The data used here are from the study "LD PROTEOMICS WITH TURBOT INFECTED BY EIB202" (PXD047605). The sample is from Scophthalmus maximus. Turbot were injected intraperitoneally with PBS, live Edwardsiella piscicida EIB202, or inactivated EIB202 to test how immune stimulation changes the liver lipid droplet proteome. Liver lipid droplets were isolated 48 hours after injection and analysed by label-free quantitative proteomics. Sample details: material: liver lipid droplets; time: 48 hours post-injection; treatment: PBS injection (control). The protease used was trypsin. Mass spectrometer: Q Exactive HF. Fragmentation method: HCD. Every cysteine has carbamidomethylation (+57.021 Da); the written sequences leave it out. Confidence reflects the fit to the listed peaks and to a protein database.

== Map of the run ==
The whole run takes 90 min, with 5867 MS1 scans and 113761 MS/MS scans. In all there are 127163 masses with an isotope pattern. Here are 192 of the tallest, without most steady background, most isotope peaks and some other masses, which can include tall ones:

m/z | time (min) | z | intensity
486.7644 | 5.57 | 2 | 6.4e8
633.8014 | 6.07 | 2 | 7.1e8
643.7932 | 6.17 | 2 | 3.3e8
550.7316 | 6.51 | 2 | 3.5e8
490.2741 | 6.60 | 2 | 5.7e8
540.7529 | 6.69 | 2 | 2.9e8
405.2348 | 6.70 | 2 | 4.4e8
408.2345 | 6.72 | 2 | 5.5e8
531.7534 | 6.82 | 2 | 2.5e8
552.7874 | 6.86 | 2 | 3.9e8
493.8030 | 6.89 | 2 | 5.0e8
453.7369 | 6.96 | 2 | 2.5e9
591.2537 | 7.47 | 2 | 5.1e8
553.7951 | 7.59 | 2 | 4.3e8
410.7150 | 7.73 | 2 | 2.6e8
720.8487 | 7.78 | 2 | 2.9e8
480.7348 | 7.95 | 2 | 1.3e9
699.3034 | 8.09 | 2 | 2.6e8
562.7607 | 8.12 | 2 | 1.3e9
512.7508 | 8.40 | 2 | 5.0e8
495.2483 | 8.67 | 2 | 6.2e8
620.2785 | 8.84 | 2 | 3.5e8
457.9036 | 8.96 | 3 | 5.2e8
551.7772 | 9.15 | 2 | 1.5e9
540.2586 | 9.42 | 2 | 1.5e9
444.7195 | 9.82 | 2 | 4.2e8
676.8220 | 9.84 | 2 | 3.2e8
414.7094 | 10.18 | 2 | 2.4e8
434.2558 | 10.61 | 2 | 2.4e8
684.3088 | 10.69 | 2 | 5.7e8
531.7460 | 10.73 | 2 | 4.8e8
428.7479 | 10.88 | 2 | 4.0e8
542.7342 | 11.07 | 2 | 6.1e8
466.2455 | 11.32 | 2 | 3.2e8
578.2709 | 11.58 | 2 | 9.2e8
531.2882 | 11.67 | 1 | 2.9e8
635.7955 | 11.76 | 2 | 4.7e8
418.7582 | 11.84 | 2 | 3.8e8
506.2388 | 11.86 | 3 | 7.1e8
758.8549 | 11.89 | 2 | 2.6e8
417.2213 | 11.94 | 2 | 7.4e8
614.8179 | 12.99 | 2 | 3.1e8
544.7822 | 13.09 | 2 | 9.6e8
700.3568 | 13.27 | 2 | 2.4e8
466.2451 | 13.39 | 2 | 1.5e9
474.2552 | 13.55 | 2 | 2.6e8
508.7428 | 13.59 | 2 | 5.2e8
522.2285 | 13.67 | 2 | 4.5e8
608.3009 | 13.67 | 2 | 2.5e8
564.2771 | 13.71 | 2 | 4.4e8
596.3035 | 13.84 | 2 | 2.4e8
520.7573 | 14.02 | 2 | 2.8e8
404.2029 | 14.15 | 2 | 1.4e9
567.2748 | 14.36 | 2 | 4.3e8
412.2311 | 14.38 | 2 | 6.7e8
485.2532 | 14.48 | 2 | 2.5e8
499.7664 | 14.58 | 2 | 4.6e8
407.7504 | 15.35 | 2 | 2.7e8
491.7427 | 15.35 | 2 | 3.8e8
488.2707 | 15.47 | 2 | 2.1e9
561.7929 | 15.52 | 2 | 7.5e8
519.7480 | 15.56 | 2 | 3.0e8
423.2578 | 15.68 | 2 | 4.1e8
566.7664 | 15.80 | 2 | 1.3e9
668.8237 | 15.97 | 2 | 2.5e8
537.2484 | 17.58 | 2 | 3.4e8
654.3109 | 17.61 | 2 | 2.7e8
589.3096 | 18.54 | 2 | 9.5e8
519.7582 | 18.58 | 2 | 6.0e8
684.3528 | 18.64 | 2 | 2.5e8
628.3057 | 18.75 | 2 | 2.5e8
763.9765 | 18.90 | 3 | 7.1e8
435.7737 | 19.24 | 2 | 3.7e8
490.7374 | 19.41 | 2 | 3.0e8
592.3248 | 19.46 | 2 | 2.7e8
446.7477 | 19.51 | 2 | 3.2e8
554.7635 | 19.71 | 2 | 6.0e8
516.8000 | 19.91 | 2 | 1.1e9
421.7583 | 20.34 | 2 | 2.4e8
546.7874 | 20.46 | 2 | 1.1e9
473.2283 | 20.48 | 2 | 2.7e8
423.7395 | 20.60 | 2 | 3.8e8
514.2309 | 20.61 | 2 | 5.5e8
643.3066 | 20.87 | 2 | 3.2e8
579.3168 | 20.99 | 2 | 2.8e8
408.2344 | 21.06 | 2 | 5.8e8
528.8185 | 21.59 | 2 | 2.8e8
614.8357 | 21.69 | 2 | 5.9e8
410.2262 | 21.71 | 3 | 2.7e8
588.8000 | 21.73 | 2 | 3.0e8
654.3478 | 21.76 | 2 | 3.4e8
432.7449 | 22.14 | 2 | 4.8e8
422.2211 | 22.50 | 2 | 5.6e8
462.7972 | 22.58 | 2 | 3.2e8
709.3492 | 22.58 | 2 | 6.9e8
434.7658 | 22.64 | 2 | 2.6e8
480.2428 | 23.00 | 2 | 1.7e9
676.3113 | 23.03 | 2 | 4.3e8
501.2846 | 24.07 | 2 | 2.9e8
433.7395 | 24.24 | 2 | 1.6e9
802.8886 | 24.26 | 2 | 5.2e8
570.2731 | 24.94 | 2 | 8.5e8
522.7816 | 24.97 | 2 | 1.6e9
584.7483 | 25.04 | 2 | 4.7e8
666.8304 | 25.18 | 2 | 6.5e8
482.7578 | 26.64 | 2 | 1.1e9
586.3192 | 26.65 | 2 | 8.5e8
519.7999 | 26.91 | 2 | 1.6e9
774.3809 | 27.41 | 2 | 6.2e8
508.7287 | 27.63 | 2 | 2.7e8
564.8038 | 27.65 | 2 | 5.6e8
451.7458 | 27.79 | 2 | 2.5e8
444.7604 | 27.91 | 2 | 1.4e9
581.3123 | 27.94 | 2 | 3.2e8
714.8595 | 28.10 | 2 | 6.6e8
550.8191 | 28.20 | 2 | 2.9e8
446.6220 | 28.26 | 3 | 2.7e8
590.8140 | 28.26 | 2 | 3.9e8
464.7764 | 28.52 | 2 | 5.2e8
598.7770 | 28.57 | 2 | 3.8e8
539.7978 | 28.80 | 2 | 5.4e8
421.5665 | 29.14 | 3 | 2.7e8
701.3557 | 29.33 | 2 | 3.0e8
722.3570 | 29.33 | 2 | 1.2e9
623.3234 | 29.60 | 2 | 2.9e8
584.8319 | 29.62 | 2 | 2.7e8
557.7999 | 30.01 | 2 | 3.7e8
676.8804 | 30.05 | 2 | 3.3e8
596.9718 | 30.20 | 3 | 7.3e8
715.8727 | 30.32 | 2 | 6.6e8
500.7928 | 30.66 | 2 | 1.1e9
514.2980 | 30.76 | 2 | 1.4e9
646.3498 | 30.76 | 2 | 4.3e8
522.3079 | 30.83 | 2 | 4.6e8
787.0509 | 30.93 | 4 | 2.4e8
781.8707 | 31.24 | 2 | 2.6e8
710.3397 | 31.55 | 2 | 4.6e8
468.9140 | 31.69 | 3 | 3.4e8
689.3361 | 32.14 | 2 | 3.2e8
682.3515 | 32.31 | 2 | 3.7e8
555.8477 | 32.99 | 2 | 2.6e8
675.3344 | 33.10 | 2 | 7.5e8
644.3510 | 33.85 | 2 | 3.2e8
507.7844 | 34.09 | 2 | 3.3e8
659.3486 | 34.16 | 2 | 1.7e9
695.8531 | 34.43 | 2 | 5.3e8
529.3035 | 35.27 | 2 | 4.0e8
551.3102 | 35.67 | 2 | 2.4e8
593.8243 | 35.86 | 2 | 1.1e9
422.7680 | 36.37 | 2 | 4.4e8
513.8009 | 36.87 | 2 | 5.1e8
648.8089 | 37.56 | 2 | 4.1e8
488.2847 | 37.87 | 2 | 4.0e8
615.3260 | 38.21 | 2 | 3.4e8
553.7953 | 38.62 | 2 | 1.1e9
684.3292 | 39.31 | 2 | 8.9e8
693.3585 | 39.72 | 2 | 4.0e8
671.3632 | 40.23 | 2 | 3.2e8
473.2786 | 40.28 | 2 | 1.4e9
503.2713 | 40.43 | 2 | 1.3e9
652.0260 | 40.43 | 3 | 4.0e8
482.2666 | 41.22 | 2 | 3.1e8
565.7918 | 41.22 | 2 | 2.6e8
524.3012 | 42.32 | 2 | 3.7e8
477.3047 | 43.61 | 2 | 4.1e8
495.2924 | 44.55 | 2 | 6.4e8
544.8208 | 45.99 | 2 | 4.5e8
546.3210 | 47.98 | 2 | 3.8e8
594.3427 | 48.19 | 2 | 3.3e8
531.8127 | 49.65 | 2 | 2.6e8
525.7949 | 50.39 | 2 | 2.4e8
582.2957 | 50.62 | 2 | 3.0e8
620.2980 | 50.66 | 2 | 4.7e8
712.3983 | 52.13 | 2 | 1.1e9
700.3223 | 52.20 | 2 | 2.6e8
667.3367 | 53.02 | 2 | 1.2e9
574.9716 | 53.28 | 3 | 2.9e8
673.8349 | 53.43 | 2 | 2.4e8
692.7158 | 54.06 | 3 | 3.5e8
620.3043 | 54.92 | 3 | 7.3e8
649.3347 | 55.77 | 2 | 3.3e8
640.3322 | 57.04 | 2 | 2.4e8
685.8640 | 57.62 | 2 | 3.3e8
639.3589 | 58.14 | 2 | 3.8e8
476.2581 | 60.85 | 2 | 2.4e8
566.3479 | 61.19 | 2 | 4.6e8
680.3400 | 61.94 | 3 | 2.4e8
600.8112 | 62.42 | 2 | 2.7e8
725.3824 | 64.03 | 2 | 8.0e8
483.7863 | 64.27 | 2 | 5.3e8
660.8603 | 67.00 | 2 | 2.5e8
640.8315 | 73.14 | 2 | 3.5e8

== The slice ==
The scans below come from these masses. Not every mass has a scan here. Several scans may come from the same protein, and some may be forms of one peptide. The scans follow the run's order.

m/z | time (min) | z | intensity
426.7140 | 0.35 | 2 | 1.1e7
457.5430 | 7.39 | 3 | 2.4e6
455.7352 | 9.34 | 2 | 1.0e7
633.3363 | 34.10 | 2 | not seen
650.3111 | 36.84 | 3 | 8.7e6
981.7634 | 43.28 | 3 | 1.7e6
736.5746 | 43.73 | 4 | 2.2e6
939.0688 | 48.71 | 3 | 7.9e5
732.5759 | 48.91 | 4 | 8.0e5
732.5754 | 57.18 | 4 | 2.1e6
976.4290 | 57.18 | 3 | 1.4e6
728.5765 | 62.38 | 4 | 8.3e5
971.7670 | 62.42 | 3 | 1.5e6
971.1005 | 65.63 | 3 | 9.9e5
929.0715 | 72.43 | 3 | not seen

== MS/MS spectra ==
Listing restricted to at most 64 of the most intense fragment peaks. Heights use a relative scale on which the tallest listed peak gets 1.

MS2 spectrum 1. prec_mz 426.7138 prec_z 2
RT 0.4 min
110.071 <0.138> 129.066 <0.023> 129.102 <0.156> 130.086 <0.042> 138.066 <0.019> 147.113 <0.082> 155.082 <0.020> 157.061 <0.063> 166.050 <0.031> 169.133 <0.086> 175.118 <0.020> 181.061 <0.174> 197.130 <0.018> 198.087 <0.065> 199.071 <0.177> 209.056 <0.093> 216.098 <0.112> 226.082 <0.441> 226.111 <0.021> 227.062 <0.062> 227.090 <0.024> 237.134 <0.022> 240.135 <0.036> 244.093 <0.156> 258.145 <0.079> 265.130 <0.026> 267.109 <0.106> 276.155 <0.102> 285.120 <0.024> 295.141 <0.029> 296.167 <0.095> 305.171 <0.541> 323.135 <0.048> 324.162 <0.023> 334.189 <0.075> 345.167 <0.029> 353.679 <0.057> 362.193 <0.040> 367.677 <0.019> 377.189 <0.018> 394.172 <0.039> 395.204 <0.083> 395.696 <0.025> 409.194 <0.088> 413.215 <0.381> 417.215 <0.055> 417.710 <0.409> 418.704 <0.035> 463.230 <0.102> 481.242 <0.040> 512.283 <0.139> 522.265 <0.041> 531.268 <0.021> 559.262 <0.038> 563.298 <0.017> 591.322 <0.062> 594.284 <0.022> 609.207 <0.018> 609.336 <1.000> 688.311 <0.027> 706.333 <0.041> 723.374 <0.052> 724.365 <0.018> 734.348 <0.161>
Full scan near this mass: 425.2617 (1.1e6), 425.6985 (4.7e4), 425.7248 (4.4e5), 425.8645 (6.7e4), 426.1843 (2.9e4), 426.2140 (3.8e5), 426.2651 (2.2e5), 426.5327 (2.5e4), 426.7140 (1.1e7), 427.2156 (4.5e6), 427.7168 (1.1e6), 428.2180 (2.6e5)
Leading candidate: ENPVHEK
ID confidence: 99%
Peak labels:
110.071,H immonium
129.102,y1-H2O
130.086,y1-NH3
147.113,y1
169.133,int(PV-CO)
197.130,int(PV)
216.098,a2
226.082,b2-H2O
237.134,int(VH)
244.093,b2
258.145,y2-H2O
267.109,int(HE)
276.155,y2
296.167,y5-H2O²⁺
305.171,y5²⁺
323.135,b3-H2O
334.189,int(PVH)
353.679,y6-NH3²⁺
362.193,y6²⁺
395.204,y3-H2O
413.215,y3
417.710,precursor-H2O²⁺
463.230,int(PVHE)
512.283,y4
559.262,b5-H2O
591.322,y5-H2O
609.336,y5
688.311,b6-H2O
723.374,y6

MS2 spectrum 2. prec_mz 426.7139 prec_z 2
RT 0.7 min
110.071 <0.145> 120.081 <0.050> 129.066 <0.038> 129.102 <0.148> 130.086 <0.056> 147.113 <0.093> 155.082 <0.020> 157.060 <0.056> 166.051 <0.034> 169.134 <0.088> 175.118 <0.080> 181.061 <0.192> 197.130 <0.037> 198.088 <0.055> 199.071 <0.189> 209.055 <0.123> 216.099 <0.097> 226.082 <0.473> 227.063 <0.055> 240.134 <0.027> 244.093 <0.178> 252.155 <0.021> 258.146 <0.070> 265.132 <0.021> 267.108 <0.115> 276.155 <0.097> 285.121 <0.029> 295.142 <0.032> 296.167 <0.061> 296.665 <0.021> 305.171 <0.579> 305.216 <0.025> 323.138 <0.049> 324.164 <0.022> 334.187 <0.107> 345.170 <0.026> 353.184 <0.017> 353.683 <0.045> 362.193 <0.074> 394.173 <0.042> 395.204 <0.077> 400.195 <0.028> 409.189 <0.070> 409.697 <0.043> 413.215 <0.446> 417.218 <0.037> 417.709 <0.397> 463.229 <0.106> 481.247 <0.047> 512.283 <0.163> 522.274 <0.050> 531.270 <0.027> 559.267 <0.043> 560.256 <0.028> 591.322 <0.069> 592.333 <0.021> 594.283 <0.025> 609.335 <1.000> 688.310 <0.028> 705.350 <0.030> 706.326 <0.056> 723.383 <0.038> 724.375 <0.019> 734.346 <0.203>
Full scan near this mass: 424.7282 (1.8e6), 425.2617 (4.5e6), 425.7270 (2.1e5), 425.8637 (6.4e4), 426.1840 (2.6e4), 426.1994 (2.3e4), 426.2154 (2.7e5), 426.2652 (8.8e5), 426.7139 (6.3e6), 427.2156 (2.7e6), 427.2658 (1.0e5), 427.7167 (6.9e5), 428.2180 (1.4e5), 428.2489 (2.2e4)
Same precursor as scan 1 and at about the same time. The peaks in common include that scan's y1, y2, y3, y4, y5, y5²⁺, y6 and y6²⁺.
Leading candidate: ENPVHEK
ID confidence: 99%
Peak labels:
110.071,H immonium
129.102,y1-H2O
130.086,y1-NH3
147.113,y1
169.134,int(PV-CO)
197.130,int(PV)
216.099,a2
226.082,b2-H2O
227.063,b2-NH3
244.093,b2
258.146,y2-H2O
267.108,int(HE)
276.155,y2
296.167,y5-H2O²⁺
305.171,y5²⁺
323.138,b3-H2O
334.187,int(PVH)
353.184,y6-H2O²⁺
353.683,y6-NH3²⁺
362.193,y6²⁺
395.204,y3-H2O
413.215,y3
417.709,precursor-H2O²⁺
463.229,int(PVHE)
512.283,y4
559.267,b5-H2O
591.322,y5-H2O
609.335,y5
688.310,b6-H2O
723.383,y6

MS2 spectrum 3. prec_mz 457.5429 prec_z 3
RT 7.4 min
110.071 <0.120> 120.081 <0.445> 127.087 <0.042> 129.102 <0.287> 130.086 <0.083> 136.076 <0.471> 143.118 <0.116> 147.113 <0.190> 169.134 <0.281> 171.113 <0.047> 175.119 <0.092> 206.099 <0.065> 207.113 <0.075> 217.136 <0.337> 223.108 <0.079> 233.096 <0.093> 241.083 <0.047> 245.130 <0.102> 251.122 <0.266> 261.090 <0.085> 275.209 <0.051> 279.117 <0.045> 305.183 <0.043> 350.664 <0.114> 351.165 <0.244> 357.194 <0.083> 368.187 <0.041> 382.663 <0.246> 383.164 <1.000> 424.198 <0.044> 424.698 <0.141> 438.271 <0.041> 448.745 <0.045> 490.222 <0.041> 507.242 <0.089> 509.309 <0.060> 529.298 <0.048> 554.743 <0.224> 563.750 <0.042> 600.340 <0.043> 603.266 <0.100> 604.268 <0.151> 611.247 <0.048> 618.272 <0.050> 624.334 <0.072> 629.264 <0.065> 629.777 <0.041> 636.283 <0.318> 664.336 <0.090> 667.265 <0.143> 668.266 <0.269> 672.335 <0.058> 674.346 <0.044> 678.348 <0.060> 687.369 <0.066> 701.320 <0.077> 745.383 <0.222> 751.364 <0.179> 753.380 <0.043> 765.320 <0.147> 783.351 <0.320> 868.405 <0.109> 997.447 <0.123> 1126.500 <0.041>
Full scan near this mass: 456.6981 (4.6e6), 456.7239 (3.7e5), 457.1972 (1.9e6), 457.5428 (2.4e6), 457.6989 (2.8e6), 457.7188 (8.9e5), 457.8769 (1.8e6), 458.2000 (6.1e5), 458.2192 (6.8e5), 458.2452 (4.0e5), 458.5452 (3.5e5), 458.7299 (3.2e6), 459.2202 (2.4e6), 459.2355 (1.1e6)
Leading candidate: LMEEDEDAYKK
ID confidence: 99%
Peak labels:
129.102,y1-H2O
130.086,y1-NH3
136.076,Y immonium
147.113,y1
217.136,a2
245.130,b2
275.209,y2
368.187,y6-H2O²⁺
438.271,y3
490.222,y8-H2O²⁺
509.309,y4
554.743,y9-H2O²⁺
563.750,y9²⁺
624.334,y5
629.264,y10²⁺
753.380,y6
868.405,y7
997.447,y8
1126.500,y9

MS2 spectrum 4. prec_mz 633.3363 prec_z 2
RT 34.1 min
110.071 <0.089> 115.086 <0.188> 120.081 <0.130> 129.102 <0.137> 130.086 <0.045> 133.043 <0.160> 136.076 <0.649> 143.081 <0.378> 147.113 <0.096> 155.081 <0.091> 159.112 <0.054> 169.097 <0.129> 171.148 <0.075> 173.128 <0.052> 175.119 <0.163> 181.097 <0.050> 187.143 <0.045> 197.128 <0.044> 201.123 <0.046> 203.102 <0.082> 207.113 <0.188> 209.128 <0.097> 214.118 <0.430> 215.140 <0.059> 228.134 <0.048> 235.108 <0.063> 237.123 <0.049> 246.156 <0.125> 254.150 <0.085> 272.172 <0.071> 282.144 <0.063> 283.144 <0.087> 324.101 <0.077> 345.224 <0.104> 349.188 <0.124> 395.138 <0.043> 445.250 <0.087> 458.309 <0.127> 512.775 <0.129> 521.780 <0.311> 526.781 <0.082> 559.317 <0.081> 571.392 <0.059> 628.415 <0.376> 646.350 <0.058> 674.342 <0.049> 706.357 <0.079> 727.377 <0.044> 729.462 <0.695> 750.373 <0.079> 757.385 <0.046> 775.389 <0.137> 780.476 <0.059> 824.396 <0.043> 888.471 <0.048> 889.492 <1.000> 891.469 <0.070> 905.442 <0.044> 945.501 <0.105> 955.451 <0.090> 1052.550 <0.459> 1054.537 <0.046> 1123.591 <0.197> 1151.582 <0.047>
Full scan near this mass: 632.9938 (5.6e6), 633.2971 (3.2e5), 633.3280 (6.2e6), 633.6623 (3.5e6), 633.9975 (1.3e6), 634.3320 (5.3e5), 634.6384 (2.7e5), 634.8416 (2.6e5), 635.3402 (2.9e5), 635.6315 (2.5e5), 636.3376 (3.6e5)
Leading candidate: AAAYCTGLLVAR
ID confidence: 99%
Peak labels:
115.086,a2
133.043,C(cam) immonium
136.076,Y immonium
143.081,b2
175.119,y1
207.113,int(AY-CO)
214.118,b3
235.108,int(AY)
246.156,y2
324.101,int(YC)
345.224,y3
395.138,int(AYC)
445.250,y8²⁺
458.309,y4
526.781,y9²⁺
571.392,y5
628.415,y6
729.462,y7
889.492,y8
1052.550,y9
1123.591,y10

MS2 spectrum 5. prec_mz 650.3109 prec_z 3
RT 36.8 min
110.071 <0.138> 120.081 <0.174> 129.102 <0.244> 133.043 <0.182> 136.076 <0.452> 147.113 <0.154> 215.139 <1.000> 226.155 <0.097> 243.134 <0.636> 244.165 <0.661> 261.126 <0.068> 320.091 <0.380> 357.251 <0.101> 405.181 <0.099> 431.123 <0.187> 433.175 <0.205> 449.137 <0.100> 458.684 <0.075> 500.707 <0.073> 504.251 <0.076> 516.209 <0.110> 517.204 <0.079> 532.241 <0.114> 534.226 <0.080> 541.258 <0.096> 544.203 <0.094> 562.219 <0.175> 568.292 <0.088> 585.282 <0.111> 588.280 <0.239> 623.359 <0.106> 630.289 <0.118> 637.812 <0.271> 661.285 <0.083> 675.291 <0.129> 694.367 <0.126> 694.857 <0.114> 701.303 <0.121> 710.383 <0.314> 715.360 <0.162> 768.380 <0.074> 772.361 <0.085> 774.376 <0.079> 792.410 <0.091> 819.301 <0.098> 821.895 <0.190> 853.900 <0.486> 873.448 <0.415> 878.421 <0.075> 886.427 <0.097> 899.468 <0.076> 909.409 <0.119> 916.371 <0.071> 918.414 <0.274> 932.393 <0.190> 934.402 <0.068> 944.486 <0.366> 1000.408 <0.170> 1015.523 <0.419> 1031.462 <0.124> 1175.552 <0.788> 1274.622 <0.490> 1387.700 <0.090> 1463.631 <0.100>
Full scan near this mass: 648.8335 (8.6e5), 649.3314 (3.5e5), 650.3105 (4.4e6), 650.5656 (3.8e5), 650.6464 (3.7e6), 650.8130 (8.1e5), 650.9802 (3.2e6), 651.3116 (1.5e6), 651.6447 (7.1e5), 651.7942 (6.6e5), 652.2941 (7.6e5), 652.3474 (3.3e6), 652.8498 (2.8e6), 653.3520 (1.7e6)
Leading candidate: IEGDM(+15.99)IVCAAYSHELPK
ID confidence: 99%
Peak labels:
110.071,H immonium
129.102,y1-H2O
133.043,C(cam) immonium
136.076,Y immonium
147.113,y1
215.139,a2
226.155,y2-H2O
243.134,b2
244.165,y2
261.126,int(M(+15.99)I)
320.091,int(GDM(+15.99))
357.251,y3
433.175,int(GDM(+15.99)I)
449.137,int(EGDM(+15.99))
517.204,int(YSHE)
534.226,a5
544.203,b5-H2O
562.219,b5
588.280,y10²⁺
623.359,y5
637.812,y11²⁺
710.383,y6
774.376,b7
821.895,y15-CH4SO²⁺
853.900,y15²⁺
873.448,y7
886.427,y16-CH4SO²⁺
909.409,y16-H2O²⁺
918.414,y16²⁺
934.402,b8
944.486,y8
1015.523,y9
1175.552,y10
1274.622,y11
1387.700,y12
1463.631,b13

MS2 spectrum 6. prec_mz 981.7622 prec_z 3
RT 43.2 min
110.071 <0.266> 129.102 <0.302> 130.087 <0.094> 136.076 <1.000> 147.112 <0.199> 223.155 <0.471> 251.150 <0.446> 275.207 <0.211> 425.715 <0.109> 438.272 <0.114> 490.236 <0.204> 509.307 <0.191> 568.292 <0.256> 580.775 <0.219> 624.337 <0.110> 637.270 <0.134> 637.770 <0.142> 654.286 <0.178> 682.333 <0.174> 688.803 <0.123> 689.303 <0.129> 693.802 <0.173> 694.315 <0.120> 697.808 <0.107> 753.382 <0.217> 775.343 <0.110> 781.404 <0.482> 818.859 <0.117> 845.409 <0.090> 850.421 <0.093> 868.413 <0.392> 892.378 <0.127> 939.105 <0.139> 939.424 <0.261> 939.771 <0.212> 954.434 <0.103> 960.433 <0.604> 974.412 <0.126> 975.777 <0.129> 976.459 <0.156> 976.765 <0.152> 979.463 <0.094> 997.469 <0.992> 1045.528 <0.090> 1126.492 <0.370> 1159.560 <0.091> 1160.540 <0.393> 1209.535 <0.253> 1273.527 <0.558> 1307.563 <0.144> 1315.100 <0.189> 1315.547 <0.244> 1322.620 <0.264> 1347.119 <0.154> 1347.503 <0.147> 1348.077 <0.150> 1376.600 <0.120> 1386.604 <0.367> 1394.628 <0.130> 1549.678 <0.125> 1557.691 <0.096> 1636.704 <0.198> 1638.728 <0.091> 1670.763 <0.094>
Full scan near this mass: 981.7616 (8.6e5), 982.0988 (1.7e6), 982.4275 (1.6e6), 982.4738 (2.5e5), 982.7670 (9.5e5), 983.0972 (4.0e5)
Relative to scan 3, the neutral mass is about 1572.66 Da heavier. Recurring here: that scan's y1, y2, y3, y4, y5, y6, y7 and y9.
Leading candidate: HIM(+31.99)GINVSEYMSYLM(+15.99)EEDEDAYKK
ID confidence: 55%
Other contenders: HIMGINVSEYM(+31.99)SYLM(+15.99)EEDEDAYKK - 25%
The site of the modification is ambiguous.
Peak labels, taking the likeliest candidate:
110.071,H immonium
129.102,y1-H2O
130.087,y1-NH3
136.076,Y immonium
147.112,y1
223.155,a2
251.150,b2
275.207,y2
438.272,y3
509.307,y4
624.337,y5
637.270,y10²⁺
637.770,y10²⁺ isotope
654.286,b11²⁺
688.803,b12-H2O²⁺
689.303,b12-NH3²⁺
693.802,y11²⁺
697.808,b12²⁺
753.382,y6
775.343,y12²⁺
818.859,y13²⁺
868.413,y7
960.433,precursor-CH4SO³⁺
975.777,precursor-H2O³⁺
1126.492,y9
1209.535,y10-CH4SO
1273.527,y10
1307.563,b11
1322.620,y11-CH4SO
1376.600,b12-H2O
1386.604,y11
1394.628,b12
1549.678,y12
1557.691,b13
1636.704,y13
1670.763,b14

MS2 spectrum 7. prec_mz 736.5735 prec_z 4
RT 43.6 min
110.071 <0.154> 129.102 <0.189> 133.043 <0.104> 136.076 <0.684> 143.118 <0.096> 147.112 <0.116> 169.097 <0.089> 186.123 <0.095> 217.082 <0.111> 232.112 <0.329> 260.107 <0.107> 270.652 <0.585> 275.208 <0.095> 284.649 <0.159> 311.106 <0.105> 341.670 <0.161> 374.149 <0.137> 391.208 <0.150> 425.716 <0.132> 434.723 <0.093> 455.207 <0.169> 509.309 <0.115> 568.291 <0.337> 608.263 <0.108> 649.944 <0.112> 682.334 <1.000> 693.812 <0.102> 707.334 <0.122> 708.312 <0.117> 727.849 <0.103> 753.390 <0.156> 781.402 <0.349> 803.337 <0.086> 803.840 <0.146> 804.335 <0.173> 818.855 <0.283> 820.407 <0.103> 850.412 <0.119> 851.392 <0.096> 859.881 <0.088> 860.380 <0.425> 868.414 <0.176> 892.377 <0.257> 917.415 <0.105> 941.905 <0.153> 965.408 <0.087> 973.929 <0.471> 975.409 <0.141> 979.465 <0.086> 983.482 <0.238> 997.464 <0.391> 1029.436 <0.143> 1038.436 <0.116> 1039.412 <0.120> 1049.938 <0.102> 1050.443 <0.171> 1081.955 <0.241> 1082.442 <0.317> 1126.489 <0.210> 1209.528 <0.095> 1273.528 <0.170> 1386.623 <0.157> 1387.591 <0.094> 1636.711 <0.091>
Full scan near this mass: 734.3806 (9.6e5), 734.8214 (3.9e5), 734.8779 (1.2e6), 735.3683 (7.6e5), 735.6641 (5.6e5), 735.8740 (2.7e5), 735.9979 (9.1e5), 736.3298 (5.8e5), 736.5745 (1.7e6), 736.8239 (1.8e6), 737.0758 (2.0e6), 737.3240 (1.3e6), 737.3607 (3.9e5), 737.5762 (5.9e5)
Compared with scan 3, this peptide measures about 1572.66 Da heavier. Recurring here: that scan's y1, y2, y4, y6, y7 and y9.
Leading candidate: HIM(+15.99)GINVSEYMSYLM(+31.99)EEDEDAYKK
ID confidence: 55%
Other contenders: HIM(+15.99)GINVSEYM(+31.99)SYLMEEDEDAYKK - 30%
The site of the modification is ambiguous.
Peak labels, taking the likeliest candidate:
110.071,H immonium
129.102,y1-H2O
136.076,Y immonium
147.112,y1
217.082,int(SE)
275.208,y2
284.649,b5²⁺
341.670,b6²⁺
391.208,b7²⁺
425.716,b8-H2O²⁺
434.723,b8²⁺
455.207,b4
509.309,y4
568.291,b5
682.334,b6
753.390,y6
781.402,b7
850.412,b8-H2O
868.414,y7
892.377,y14²⁺
965.408,b16-NH3²⁺
973.929,b16²⁺
979.465,b9-H2O
997.464,b9
1029.436,b17-H2O²⁺
1038.436,b17²⁺
1081.955,y17²⁺
1126.489,y9

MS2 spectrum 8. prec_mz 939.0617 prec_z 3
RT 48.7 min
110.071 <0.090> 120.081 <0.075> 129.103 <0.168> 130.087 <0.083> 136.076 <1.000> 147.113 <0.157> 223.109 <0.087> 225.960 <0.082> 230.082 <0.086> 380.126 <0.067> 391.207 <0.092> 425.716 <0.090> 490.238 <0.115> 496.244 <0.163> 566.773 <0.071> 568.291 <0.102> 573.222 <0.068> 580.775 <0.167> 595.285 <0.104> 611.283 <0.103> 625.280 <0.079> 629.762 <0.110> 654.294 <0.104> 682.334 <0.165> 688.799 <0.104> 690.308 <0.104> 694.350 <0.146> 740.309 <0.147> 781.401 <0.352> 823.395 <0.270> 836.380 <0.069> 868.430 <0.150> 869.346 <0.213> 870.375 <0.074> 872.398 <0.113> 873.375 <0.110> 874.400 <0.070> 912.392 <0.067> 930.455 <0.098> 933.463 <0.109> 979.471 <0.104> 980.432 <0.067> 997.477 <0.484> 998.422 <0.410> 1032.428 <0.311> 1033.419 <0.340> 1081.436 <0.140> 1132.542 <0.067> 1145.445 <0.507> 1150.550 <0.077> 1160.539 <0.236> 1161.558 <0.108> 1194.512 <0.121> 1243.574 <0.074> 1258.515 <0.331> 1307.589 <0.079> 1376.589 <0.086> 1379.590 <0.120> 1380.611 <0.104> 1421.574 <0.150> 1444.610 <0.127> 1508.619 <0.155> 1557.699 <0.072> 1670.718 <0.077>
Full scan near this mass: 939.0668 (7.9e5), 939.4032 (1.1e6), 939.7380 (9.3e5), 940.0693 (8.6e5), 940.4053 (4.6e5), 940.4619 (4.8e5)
Leading candidate: HIM(+31.99)GINVSEYMSYLM(+15.99)EEDEDAYK
ID confidence: 20%
Other contenders: HIMGINVSEYM(+31.99)SYLM(+15.99)EEDEDAYK - 15%
The site of the modification is ambiguous.
Peak labels, taking the likeliest candidate:
110.071,H immonium
129.103,y1-H2O
130.087,y1-NH3
136.076,Y immonium
147.113,y1
496.244,y4
573.222,y9²⁺
625.280,y5
629.762,y10²⁺
654.294,b11²⁺
688.799,b12-H2O²⁺
740.309,y6
869.346,y7
1081.436,y9-CH4SO
1145.445,y9
1194.512,y10-CH4SO
1258.515,y10
1307.589,b11
1376.589,b12-H2O
1421.574,y11
1444.610,y12-CH4SO
1508.619,y12
1557.699,b13

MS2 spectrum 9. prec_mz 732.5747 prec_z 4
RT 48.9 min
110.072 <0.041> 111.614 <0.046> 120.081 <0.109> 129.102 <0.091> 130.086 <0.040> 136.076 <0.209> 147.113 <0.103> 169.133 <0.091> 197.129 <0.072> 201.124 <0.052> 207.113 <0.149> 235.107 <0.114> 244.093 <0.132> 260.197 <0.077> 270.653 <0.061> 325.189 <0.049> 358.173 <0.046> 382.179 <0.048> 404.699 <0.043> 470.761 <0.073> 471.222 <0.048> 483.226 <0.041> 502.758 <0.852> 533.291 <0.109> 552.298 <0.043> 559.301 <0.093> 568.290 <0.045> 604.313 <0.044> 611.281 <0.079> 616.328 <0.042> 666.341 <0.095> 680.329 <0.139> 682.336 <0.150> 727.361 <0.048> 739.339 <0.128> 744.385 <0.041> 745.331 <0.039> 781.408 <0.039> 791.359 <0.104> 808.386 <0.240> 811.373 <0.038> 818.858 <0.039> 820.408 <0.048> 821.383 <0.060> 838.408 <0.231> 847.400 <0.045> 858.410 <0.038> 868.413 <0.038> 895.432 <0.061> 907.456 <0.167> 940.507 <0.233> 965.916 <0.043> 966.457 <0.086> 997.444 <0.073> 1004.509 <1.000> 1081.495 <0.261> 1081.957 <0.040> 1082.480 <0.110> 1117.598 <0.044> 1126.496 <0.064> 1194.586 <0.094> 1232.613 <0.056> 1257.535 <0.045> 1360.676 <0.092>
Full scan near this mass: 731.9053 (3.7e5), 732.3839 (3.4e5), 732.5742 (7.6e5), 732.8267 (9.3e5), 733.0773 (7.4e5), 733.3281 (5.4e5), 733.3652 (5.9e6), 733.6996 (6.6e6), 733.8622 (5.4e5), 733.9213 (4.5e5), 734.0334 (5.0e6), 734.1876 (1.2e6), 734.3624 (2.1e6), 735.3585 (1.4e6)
Against scan 3, this peptide measures about 1556.66 Da heavier. The peaks in common include scan 3's y1, y7, y8 and y9.
Leading candidate: HIM(+15.99)GINVSEYM(+15.99)SYLMEEDEDAYKK
ID confidence: 55%
Other contenders: HIM(+15.99)GINVSEYMSYLM(+15.99)EEDEDAYKK - 30%
The site of the modification is ambiguous.
Peak labels, taking the likeliest candidate:
110.072,H immonium
129.102,y1-H2O
130.086,y1-NH3
136.076,Y immonium
147.113,y1
568.290,b5
682.336,b6
781.408,b7
868.413,y7
965.916,b16²⁺
997.444,y8
1126.496,y9
1257.535,y10
Another precursor seems to contribute: AYFTQQVGADLPVQM(+15.99)GSELK (3+), giving b2 235.107, y2 260.197, b3 382.179, b4 483.226, y5 533.291, b5 611.281, y6 680.329, b6 739.339, y7 808.386, b7 838.408, b8 895.432, y8 907.456, y9 1004.509, b10 1081.495, y10 1117.598, b11 1194.586, y13 1360.676

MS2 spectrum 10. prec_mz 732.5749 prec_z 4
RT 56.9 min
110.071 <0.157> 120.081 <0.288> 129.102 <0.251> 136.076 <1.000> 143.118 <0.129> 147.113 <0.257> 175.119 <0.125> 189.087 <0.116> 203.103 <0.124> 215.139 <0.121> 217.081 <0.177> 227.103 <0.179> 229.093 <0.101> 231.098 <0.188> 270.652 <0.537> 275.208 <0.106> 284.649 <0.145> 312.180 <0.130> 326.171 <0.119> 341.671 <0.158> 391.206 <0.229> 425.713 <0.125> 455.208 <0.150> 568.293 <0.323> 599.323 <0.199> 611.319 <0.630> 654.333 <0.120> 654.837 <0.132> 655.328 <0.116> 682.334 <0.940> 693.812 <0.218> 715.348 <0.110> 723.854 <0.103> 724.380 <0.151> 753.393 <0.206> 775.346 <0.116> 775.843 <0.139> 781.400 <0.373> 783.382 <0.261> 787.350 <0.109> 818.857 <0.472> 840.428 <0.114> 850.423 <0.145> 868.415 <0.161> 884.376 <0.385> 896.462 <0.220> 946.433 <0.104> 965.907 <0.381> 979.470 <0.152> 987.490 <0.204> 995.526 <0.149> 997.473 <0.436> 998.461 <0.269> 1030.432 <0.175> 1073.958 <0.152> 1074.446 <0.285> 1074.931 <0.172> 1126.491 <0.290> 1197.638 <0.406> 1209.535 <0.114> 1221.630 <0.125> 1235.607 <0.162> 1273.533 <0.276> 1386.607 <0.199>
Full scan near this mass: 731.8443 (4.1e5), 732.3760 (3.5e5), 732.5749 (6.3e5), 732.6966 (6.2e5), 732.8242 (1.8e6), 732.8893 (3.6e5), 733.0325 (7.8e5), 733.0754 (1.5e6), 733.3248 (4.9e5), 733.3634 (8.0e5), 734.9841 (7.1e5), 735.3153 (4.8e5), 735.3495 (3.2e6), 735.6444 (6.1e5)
Compared with scan 3, the neutral mass is about 1556.66 Da heavier. The peaks in common include scan 3's y1, y2, y7 and y9.
Leading candidate: HIM(+15.99)GINVSEYMSYLM(+15.99)EEDEDAYKK
ID confidence: 99%
Peak labels:
110.071,H immonium
129.102,y1-H2O
136.076,Y immonium
147.113,y1
189.087,int(SE-CO)
217.081,int(SE)
275.208,y2
284.649,b5²⁺
341.671,b6²⁺
391.206,b7²⁺
425.713,b8-H2O²⁺
455.208,b4
568.293,b5
682.334,b6
693.812,y11²⁺
775.346,y12²⁺
775.843,y12²⁺ isotope
781.400,b7
787.350,y19³⁺
818.857,y13²⁺
850.423,b8-H2O
868.415,y7
884.376,y14²⁺
979.470,b9-H2O
997.473,b9
1030.432,b17²⁺
1073.958,y17²⁺
1126.491,y9
1209.535,y10-CH4SO
1273.533,y10
1386.607,y11

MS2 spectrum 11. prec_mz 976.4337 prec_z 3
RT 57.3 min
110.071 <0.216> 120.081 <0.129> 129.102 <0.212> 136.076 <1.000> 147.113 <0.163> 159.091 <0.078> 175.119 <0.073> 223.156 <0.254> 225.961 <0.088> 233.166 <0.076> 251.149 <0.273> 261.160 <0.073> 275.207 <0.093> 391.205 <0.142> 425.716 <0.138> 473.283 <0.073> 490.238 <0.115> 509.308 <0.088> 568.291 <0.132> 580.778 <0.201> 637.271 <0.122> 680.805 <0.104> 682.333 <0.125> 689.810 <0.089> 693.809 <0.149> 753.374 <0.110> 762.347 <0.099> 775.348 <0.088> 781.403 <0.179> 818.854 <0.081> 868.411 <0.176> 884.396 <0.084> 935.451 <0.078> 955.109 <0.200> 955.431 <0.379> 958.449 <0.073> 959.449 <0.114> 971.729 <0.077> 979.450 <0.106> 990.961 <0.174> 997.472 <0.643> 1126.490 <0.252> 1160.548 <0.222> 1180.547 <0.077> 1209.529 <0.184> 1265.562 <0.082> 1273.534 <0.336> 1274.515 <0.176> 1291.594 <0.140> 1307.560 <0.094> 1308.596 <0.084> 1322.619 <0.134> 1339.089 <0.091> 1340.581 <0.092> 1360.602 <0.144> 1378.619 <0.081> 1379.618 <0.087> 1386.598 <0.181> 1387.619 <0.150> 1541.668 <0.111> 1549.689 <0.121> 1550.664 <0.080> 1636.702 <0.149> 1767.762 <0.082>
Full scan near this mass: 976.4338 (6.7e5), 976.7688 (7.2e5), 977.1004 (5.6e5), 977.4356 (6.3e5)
The same neutral mass as scan 10, in a different charge state and at about the same time. Shared peaks include that scan's y2, y7, y9, y10, y11, y11²⁺, y12²⁺ and y13²⁺.
Leading candidate: HIM(+15.99)GINVSEYMSYLM(+15.99)EEDEDAYKK
ID confidence: 99%
Peak labels:
110.071,H immonium
129.102,y1-H2O
136.076,Y immonium
147.113,y1
223.156,a2
251.149,b2
275.207,y2
391.205,b7²⁺
425.716,b8-H2O²⁺
490.238,b9-H2O²⁺
509.308,y4
568.291,b5
580.778,b10²⁺
637.271,y10²⁺
680.805,b12-H2O²⁺
682.333,b6
689.810,b12²⁺
693.809,y11²⁺
753.374,y6
762.347,b13-H2O²⁺
775.348,y12²⁺
781.403,b7
818.854,y13²⁺
868.411,y7
979.450,b9-H2O
997.472,b9
1126.490,y9
1160.548,b10
1209.529,y10-CH4SO
1265.562,y21²⁺
1273.534,y10
1291.594,b11
1322.619,y11-CH4SO
1339.089,y22²⁺
1360.602,b12-H2O
1378.619,b12
1379.618,b12 isotope
1386.598,y11
1541.668,b13
1549.689,y12
1636.702,y13
1767.762,y14

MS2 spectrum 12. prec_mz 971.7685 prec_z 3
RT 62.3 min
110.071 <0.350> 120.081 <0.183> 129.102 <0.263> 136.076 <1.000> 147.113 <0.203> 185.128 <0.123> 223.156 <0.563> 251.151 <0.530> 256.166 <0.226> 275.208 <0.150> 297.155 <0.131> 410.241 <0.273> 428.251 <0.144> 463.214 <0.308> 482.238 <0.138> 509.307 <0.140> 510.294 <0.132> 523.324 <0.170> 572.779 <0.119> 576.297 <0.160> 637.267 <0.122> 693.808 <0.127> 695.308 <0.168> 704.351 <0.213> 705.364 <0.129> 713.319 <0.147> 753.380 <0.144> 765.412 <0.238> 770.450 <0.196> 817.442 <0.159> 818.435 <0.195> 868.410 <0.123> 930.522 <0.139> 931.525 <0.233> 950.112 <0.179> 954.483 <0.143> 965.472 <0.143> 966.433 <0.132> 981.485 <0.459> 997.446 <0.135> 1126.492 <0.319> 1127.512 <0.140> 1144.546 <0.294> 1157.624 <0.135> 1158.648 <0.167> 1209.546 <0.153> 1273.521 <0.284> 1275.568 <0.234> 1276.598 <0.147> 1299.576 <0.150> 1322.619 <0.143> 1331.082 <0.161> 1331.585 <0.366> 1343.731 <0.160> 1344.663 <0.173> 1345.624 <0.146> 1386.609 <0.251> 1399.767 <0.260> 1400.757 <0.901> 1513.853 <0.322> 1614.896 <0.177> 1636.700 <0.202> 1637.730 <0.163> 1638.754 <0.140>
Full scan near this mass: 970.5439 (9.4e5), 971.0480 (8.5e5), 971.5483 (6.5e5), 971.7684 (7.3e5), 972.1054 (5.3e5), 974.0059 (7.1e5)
Leading candidate: HIMGINVSEYMSYLM(+15.99)EEDEDAYKK isolated at M+2
ID confidence: 99%
Peak labels:
110.071,H immonium
129.102,y1-H2O
136.076,Y immonium
147.113,y1
223.156,a2
251.151,b2
275.208,y2
482.238,b9-H2O²⁺
509.307,y4
572.779,b10²⁺
637.267,y10²⁺
693.808,y11²⁺
753.380,y6
765.412,b7
868.410,y7
981.485,b9
997.446,y8
1126.492,y9
1127.512,b10-NH3
1144.546,b10
1273.521,y10
1275.568,b11
1322.619,y11-CH4SO
1331.082,y22²⁺
1331.585,y22²⁺ isotope
1386.609,y11
1636.700,y13
1638.754,b14

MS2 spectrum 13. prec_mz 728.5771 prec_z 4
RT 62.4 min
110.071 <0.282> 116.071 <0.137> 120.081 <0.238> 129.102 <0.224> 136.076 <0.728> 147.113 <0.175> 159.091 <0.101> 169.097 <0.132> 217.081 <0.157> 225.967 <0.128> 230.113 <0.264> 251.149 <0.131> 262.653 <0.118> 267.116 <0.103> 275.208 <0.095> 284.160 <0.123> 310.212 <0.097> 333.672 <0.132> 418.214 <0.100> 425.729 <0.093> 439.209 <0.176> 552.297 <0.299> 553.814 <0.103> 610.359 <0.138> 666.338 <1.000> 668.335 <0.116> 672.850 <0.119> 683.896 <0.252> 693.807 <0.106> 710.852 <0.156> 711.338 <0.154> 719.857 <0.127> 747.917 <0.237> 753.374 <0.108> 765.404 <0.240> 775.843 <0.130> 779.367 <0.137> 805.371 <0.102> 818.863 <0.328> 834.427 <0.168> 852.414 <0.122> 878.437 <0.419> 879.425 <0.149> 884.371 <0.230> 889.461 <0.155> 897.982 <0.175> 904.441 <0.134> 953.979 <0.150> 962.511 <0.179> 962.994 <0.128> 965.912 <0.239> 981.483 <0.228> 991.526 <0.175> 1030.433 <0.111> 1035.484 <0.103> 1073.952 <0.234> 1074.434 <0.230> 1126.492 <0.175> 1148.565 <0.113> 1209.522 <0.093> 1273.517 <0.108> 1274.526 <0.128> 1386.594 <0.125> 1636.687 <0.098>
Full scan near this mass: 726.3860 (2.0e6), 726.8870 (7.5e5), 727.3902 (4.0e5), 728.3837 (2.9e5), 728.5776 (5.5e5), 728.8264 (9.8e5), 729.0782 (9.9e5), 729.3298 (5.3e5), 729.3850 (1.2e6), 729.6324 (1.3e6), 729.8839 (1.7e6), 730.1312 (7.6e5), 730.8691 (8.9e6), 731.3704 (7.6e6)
Relative to scan 10, this peptide measures about 15.99 Da lighter. Shared peaks include that scan's y2, y9, y10, y11, y11²⁺, y13²⁺, y14²⁺ and y17²⁺. Shifted by that mass, divided by the ion's charge: scan 10's b4 to 439.209, b5 to 552.297, b6 to 666.338, b6²⁺ to 333.672, b7 to 765.404.
Leading candidate: HIMGINVSEYMSYLM(+15.99)EEDEDAYKK
ID confidence: 99%
Peak labels:
110.071,H immonium
129.102,y1-H2O
136.076,Y immonium
147.113,y1
217.081,int(SE)
251.149,b2
275.208,y2
333.672,b6²⁺
418.214,b8-NH3²⁺
439.209,b4
552.297,b5
666.338,b6
693.807,y11²⁺
753.374,y6
765.404,b7
818.863,y13²⁺
834.427,b8-H2O
884.371,y14²⁺
965.912,y15²⁺
981.483,b9
1030.433,y16²⁺
1073.952,y17²⁺
1126.492,y9
1209.522,y10-CH4SO
1273.517,y10
1274.526,y10 isotope
1386.594,y11
1636.687,y13

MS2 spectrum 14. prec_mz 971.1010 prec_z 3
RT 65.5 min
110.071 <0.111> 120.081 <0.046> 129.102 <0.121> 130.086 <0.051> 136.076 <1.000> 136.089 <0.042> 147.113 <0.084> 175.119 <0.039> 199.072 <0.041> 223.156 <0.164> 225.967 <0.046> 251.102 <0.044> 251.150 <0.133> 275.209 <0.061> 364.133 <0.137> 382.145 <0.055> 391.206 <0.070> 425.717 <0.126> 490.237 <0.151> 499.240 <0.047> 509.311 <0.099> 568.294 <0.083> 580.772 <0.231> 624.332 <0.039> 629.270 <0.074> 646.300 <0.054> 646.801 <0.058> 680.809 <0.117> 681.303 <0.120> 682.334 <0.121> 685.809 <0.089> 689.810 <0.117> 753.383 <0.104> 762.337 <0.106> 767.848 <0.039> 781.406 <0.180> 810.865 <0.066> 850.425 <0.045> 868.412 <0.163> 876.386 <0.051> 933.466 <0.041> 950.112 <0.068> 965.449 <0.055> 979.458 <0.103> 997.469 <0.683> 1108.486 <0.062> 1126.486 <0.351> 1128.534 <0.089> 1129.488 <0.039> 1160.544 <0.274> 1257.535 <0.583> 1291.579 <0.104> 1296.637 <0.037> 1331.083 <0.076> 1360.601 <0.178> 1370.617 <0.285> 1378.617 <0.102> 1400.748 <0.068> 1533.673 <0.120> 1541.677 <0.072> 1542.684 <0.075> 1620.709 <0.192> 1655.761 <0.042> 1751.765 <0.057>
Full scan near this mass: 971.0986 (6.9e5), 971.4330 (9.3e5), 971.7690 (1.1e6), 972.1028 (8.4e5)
Same neutral mass as scan 13, at another charge, but 3 min later. A modification may sit on another residue here, which would move the fragments between the two sites. Recurring here: scan 13's b2, y1, y2, y6 and y9.
Leading candidate: HIM(+15.99)GINVSEYMSYLMEEDEDAYKK
ID confidence: 99%
Peak labels:
110.071,H immonium
129.102,y1-H2O
130.086,y1-NH3
136.076,Y immonium
147.113,y1
223.156,a2
251.102,int(SY)
251.150,b2
275.209,y2
364.133,int(YMS-H2O)
382.145,int(YMS)
391.206,b7²⁺
425.717,b8-H2O²⁺
490.237,b9-H2O²⁺
499.240,b9²⁺
509.311,y4
568.294,b5
580.772,b10²⁺
624.332,y5
629.270,y10²⁺
646.300,b11²⁺
646.801,b11²⁺ isotope
680.809,b12-H2O²⁺
681.303,b12-NH3²⁺
682.334,b6
685.809,y11²⁺
689.810,b12²⁺
753.383,y6
762.337,b13-H2O²⁺
781.406,b7
810.865,y13²⁺
850.425,b8-H2O
868.412,y7
876.386,y14²⁺
979.458,b9-H2O
997.469,b9
1108.486,y9-H2O
1126.486,y9
1160.544,b10
1257.535,y10
1291.579,b11
1331.083,y22²⁺
1360.601,b12-H2O
1370.617,y11
1378.617,b12
1533.673,y12
1541.677,b13
1542.684,b13 isotope
1620.709,y13
1751.765,y14

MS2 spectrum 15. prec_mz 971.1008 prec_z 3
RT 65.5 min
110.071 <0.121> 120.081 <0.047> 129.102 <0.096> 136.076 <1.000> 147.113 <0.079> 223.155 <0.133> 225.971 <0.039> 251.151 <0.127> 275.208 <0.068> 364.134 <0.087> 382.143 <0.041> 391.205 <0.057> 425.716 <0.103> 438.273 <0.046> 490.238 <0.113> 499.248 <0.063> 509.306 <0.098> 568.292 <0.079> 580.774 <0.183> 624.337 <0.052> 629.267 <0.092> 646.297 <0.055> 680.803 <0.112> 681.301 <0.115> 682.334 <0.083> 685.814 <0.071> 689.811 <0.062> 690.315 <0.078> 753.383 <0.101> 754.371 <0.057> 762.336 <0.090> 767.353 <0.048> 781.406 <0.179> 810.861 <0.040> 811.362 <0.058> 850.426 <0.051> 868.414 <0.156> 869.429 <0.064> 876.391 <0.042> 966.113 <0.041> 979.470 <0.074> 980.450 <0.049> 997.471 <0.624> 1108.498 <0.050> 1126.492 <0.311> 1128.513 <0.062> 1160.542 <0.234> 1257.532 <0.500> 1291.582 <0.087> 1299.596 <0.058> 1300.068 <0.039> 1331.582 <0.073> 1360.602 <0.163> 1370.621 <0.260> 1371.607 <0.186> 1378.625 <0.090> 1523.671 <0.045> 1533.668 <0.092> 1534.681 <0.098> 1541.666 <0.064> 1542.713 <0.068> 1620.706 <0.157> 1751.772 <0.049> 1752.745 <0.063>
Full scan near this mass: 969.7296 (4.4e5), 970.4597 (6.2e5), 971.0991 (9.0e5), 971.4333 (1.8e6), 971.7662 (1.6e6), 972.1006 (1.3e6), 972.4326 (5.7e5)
Same precursor as scan 14 and at about the same time. The peaks in common include that scan's y10²⁺, y11, y11²⁺, y12, y13, y13²⁺, y14 and y14²⁺.
Leading candidate: HIM(+15.99)GINVSEYMSYLMEEDEDAYKK
ID confidence: 99%
Peak labels:
110.071,H immonium
129.102,y1-H2O
136.076,Y immonium
147.113,y1
223.155,a2
251.151,b2
275.208,y2
364.134,int(YMS-H2O)
382.143,int(YMS)
391.205,b7²⁺
425.716,b8-H2O²⁺
438.273,y3
490.238,b9-H2O²⁺
499.248,b9²⁺
509.306,y4
568.292,b5
580.774,b10²⁺
624.337,y5
629.267,y10²⁺
646.297,b11²⁺
680.803,b12-H2O²⁺
681.301,b12-NH3²⁺
682.334,b6
685.814,y11²⁺
689.811,b12²⁺
690.315,b12²⁺ isotope
753.383,y6
762.336,b13-H2O²⁺
767.353,y12²⁺
781.406,b7
810.861,y13²⁺
811.362,y13²⁺ isotope
850.426,b8-H2O
868.414,y7
876.391,y14²⁺
979.470,b9-H2O
980.450,b9-NH3
997.471,b9
1108.498,y9-H2O
1126.492,y9
1160.542,b10
1257.532,y10
1291.582,b11
1360.602,b12-H2O
1370.621,y11
1378.625,b12
1523.671,b13-H2O
1533.668,y12
1534.681,y12 isotope
1541.666,b13
1620.706,y13
1751.772,y14

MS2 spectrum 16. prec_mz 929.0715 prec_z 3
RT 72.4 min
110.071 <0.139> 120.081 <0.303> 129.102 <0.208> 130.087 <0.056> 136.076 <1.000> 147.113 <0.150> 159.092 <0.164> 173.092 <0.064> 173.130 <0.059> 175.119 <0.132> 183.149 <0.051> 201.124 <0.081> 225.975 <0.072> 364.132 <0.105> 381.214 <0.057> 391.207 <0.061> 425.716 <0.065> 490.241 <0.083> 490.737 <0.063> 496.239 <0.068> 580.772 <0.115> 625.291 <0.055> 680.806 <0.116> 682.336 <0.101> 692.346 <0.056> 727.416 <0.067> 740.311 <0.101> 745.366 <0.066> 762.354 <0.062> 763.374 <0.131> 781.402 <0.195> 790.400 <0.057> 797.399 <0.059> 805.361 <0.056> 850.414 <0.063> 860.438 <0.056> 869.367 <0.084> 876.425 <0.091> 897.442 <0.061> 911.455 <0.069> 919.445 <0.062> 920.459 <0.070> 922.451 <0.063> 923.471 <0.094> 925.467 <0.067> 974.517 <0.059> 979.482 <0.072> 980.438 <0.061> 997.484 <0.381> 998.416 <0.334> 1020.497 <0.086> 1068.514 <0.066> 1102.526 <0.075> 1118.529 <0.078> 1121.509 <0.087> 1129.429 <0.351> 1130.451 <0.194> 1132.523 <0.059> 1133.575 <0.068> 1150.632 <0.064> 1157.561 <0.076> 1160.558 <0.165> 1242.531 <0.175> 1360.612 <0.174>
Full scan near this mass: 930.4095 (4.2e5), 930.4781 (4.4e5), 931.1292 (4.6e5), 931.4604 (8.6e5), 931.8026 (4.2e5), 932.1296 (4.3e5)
Leading candidate: HIM(+15.99)GINVSEYMSYLMEEDEDAYK isolated at M+2
ID confidence: 98%
Peak labels:
110.071,H immonium
129.102,y1-H2O
130.087,y1-NH3
136.076,Y immonium
147.113,y1
381.214,y3
391.207,b7²⁺
425.716,b8-H2O²⁺
490.241,b9-H2O²⁺
490.737,b9-NH3²⁺
496.239,y4
580.772,b10²⁺
625.291,y5
680.806,b12-H2O²⁺
682.336,b6
740.311,y6
781.402,b7
850.414,b8-H2O
869.367,y7
979.482,b9-H2O
980.438,b9-NH3
997.484,b9
1129.429,y9
1160.558,b10
1242.531,y10
1360.612,b12-H2O

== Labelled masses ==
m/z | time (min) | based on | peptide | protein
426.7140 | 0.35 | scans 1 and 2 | ENPVHEK | Large ribosomal subunit protein uL18 (A0A2U9C5Z6)
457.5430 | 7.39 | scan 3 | LMEEDEDAYKK | Large ribosomal subunit protein uL18 (A0A2U9C5Z6)
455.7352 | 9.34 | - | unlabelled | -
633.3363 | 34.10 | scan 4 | AAAYCTGLLVAR | Large ribosomal subunit protein uL18 (A0A2U9C5Z6)
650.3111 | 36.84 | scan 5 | IEGDM(+15.99)IVCAAYSHELPK | Large ribosomal subunit protein uL18 (A0A2U9C5Z6)
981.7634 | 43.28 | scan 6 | HIM(+31.99)GINVSEYMSYLM(+15.99)EEDEDAYKK (site uncertain) | Large ribosomal subunit protein uL18 (A0A2U9C5Z6)
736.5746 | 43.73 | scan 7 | HIM(+15.99)GINVSEYMSYLM(+31.99)EEDEDAYKK (site uncertain) | Large ribosomal subunit protein uL18 (A0A2U9C5Z6)
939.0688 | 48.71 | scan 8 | HIM(+31.99)GINVSEYMSYLM(+15.99)EEDEDAYK (only a guess) | Large ribosomal subunit protein uL18 (A0A2U9C5Z6), if the peptide is right
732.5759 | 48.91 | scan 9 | HIM(+15.99)GINVSEYM(+15.99)SYLMEEDEDAYKK (site uncertain) | Large ribosomal subunit protein uL18 (A0A2U9C5Z6)
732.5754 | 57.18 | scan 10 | HIM(+15.99)GINVSEYMSYLM(+15.99)EEDEDAYKK | Large ribosomal subunit protein uL18 (A0A2U9C5Z6)
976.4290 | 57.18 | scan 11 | HIM(+15.99)GINVSEYMSYLM(+15.99)EEDEDAYKK | Large ribosomal subunit protein uL18 (A0A2U9C5Z6)
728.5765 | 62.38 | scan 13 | HIMGINVSEYMSYLM(+15.99)EEDEDAYKK | Large ribosomal subunit protein uL18 (A0A2U9C5Z6)
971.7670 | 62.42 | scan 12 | HIMGINVSEYMSYLM(+15.99)EEDEDAYKK isolated at M+2 | Large ribosomal subunit protein uL18 (A0A2U9C5Z6)
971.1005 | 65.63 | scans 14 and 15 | HIM(+15.99)GINVSEYMSYLMEEDEDAYKK | Large ribosomal subunit protein uL18 (A0A2U9C5Z6)
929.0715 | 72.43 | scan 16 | HIM(+15.99)GINVSEYMSYLMEEDEDAYK isolated at M+2 | Large ribosomal subunit protein uL18 (A0A2U9C5Z6)

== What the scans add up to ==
- Scans 1, 2, 3, 4, 5, 6, 7, 9, 10, 11, 12, 13, 14, 15 and 16: 6 peptides of Large ribosomal subunit protein uL18 (SMAX5B_007968, A0A2U9C5Z6). These scans cover residues 19-35, 46-57, 148-171 and 199-205 of its 247 residues. Scan 8 may belong here too.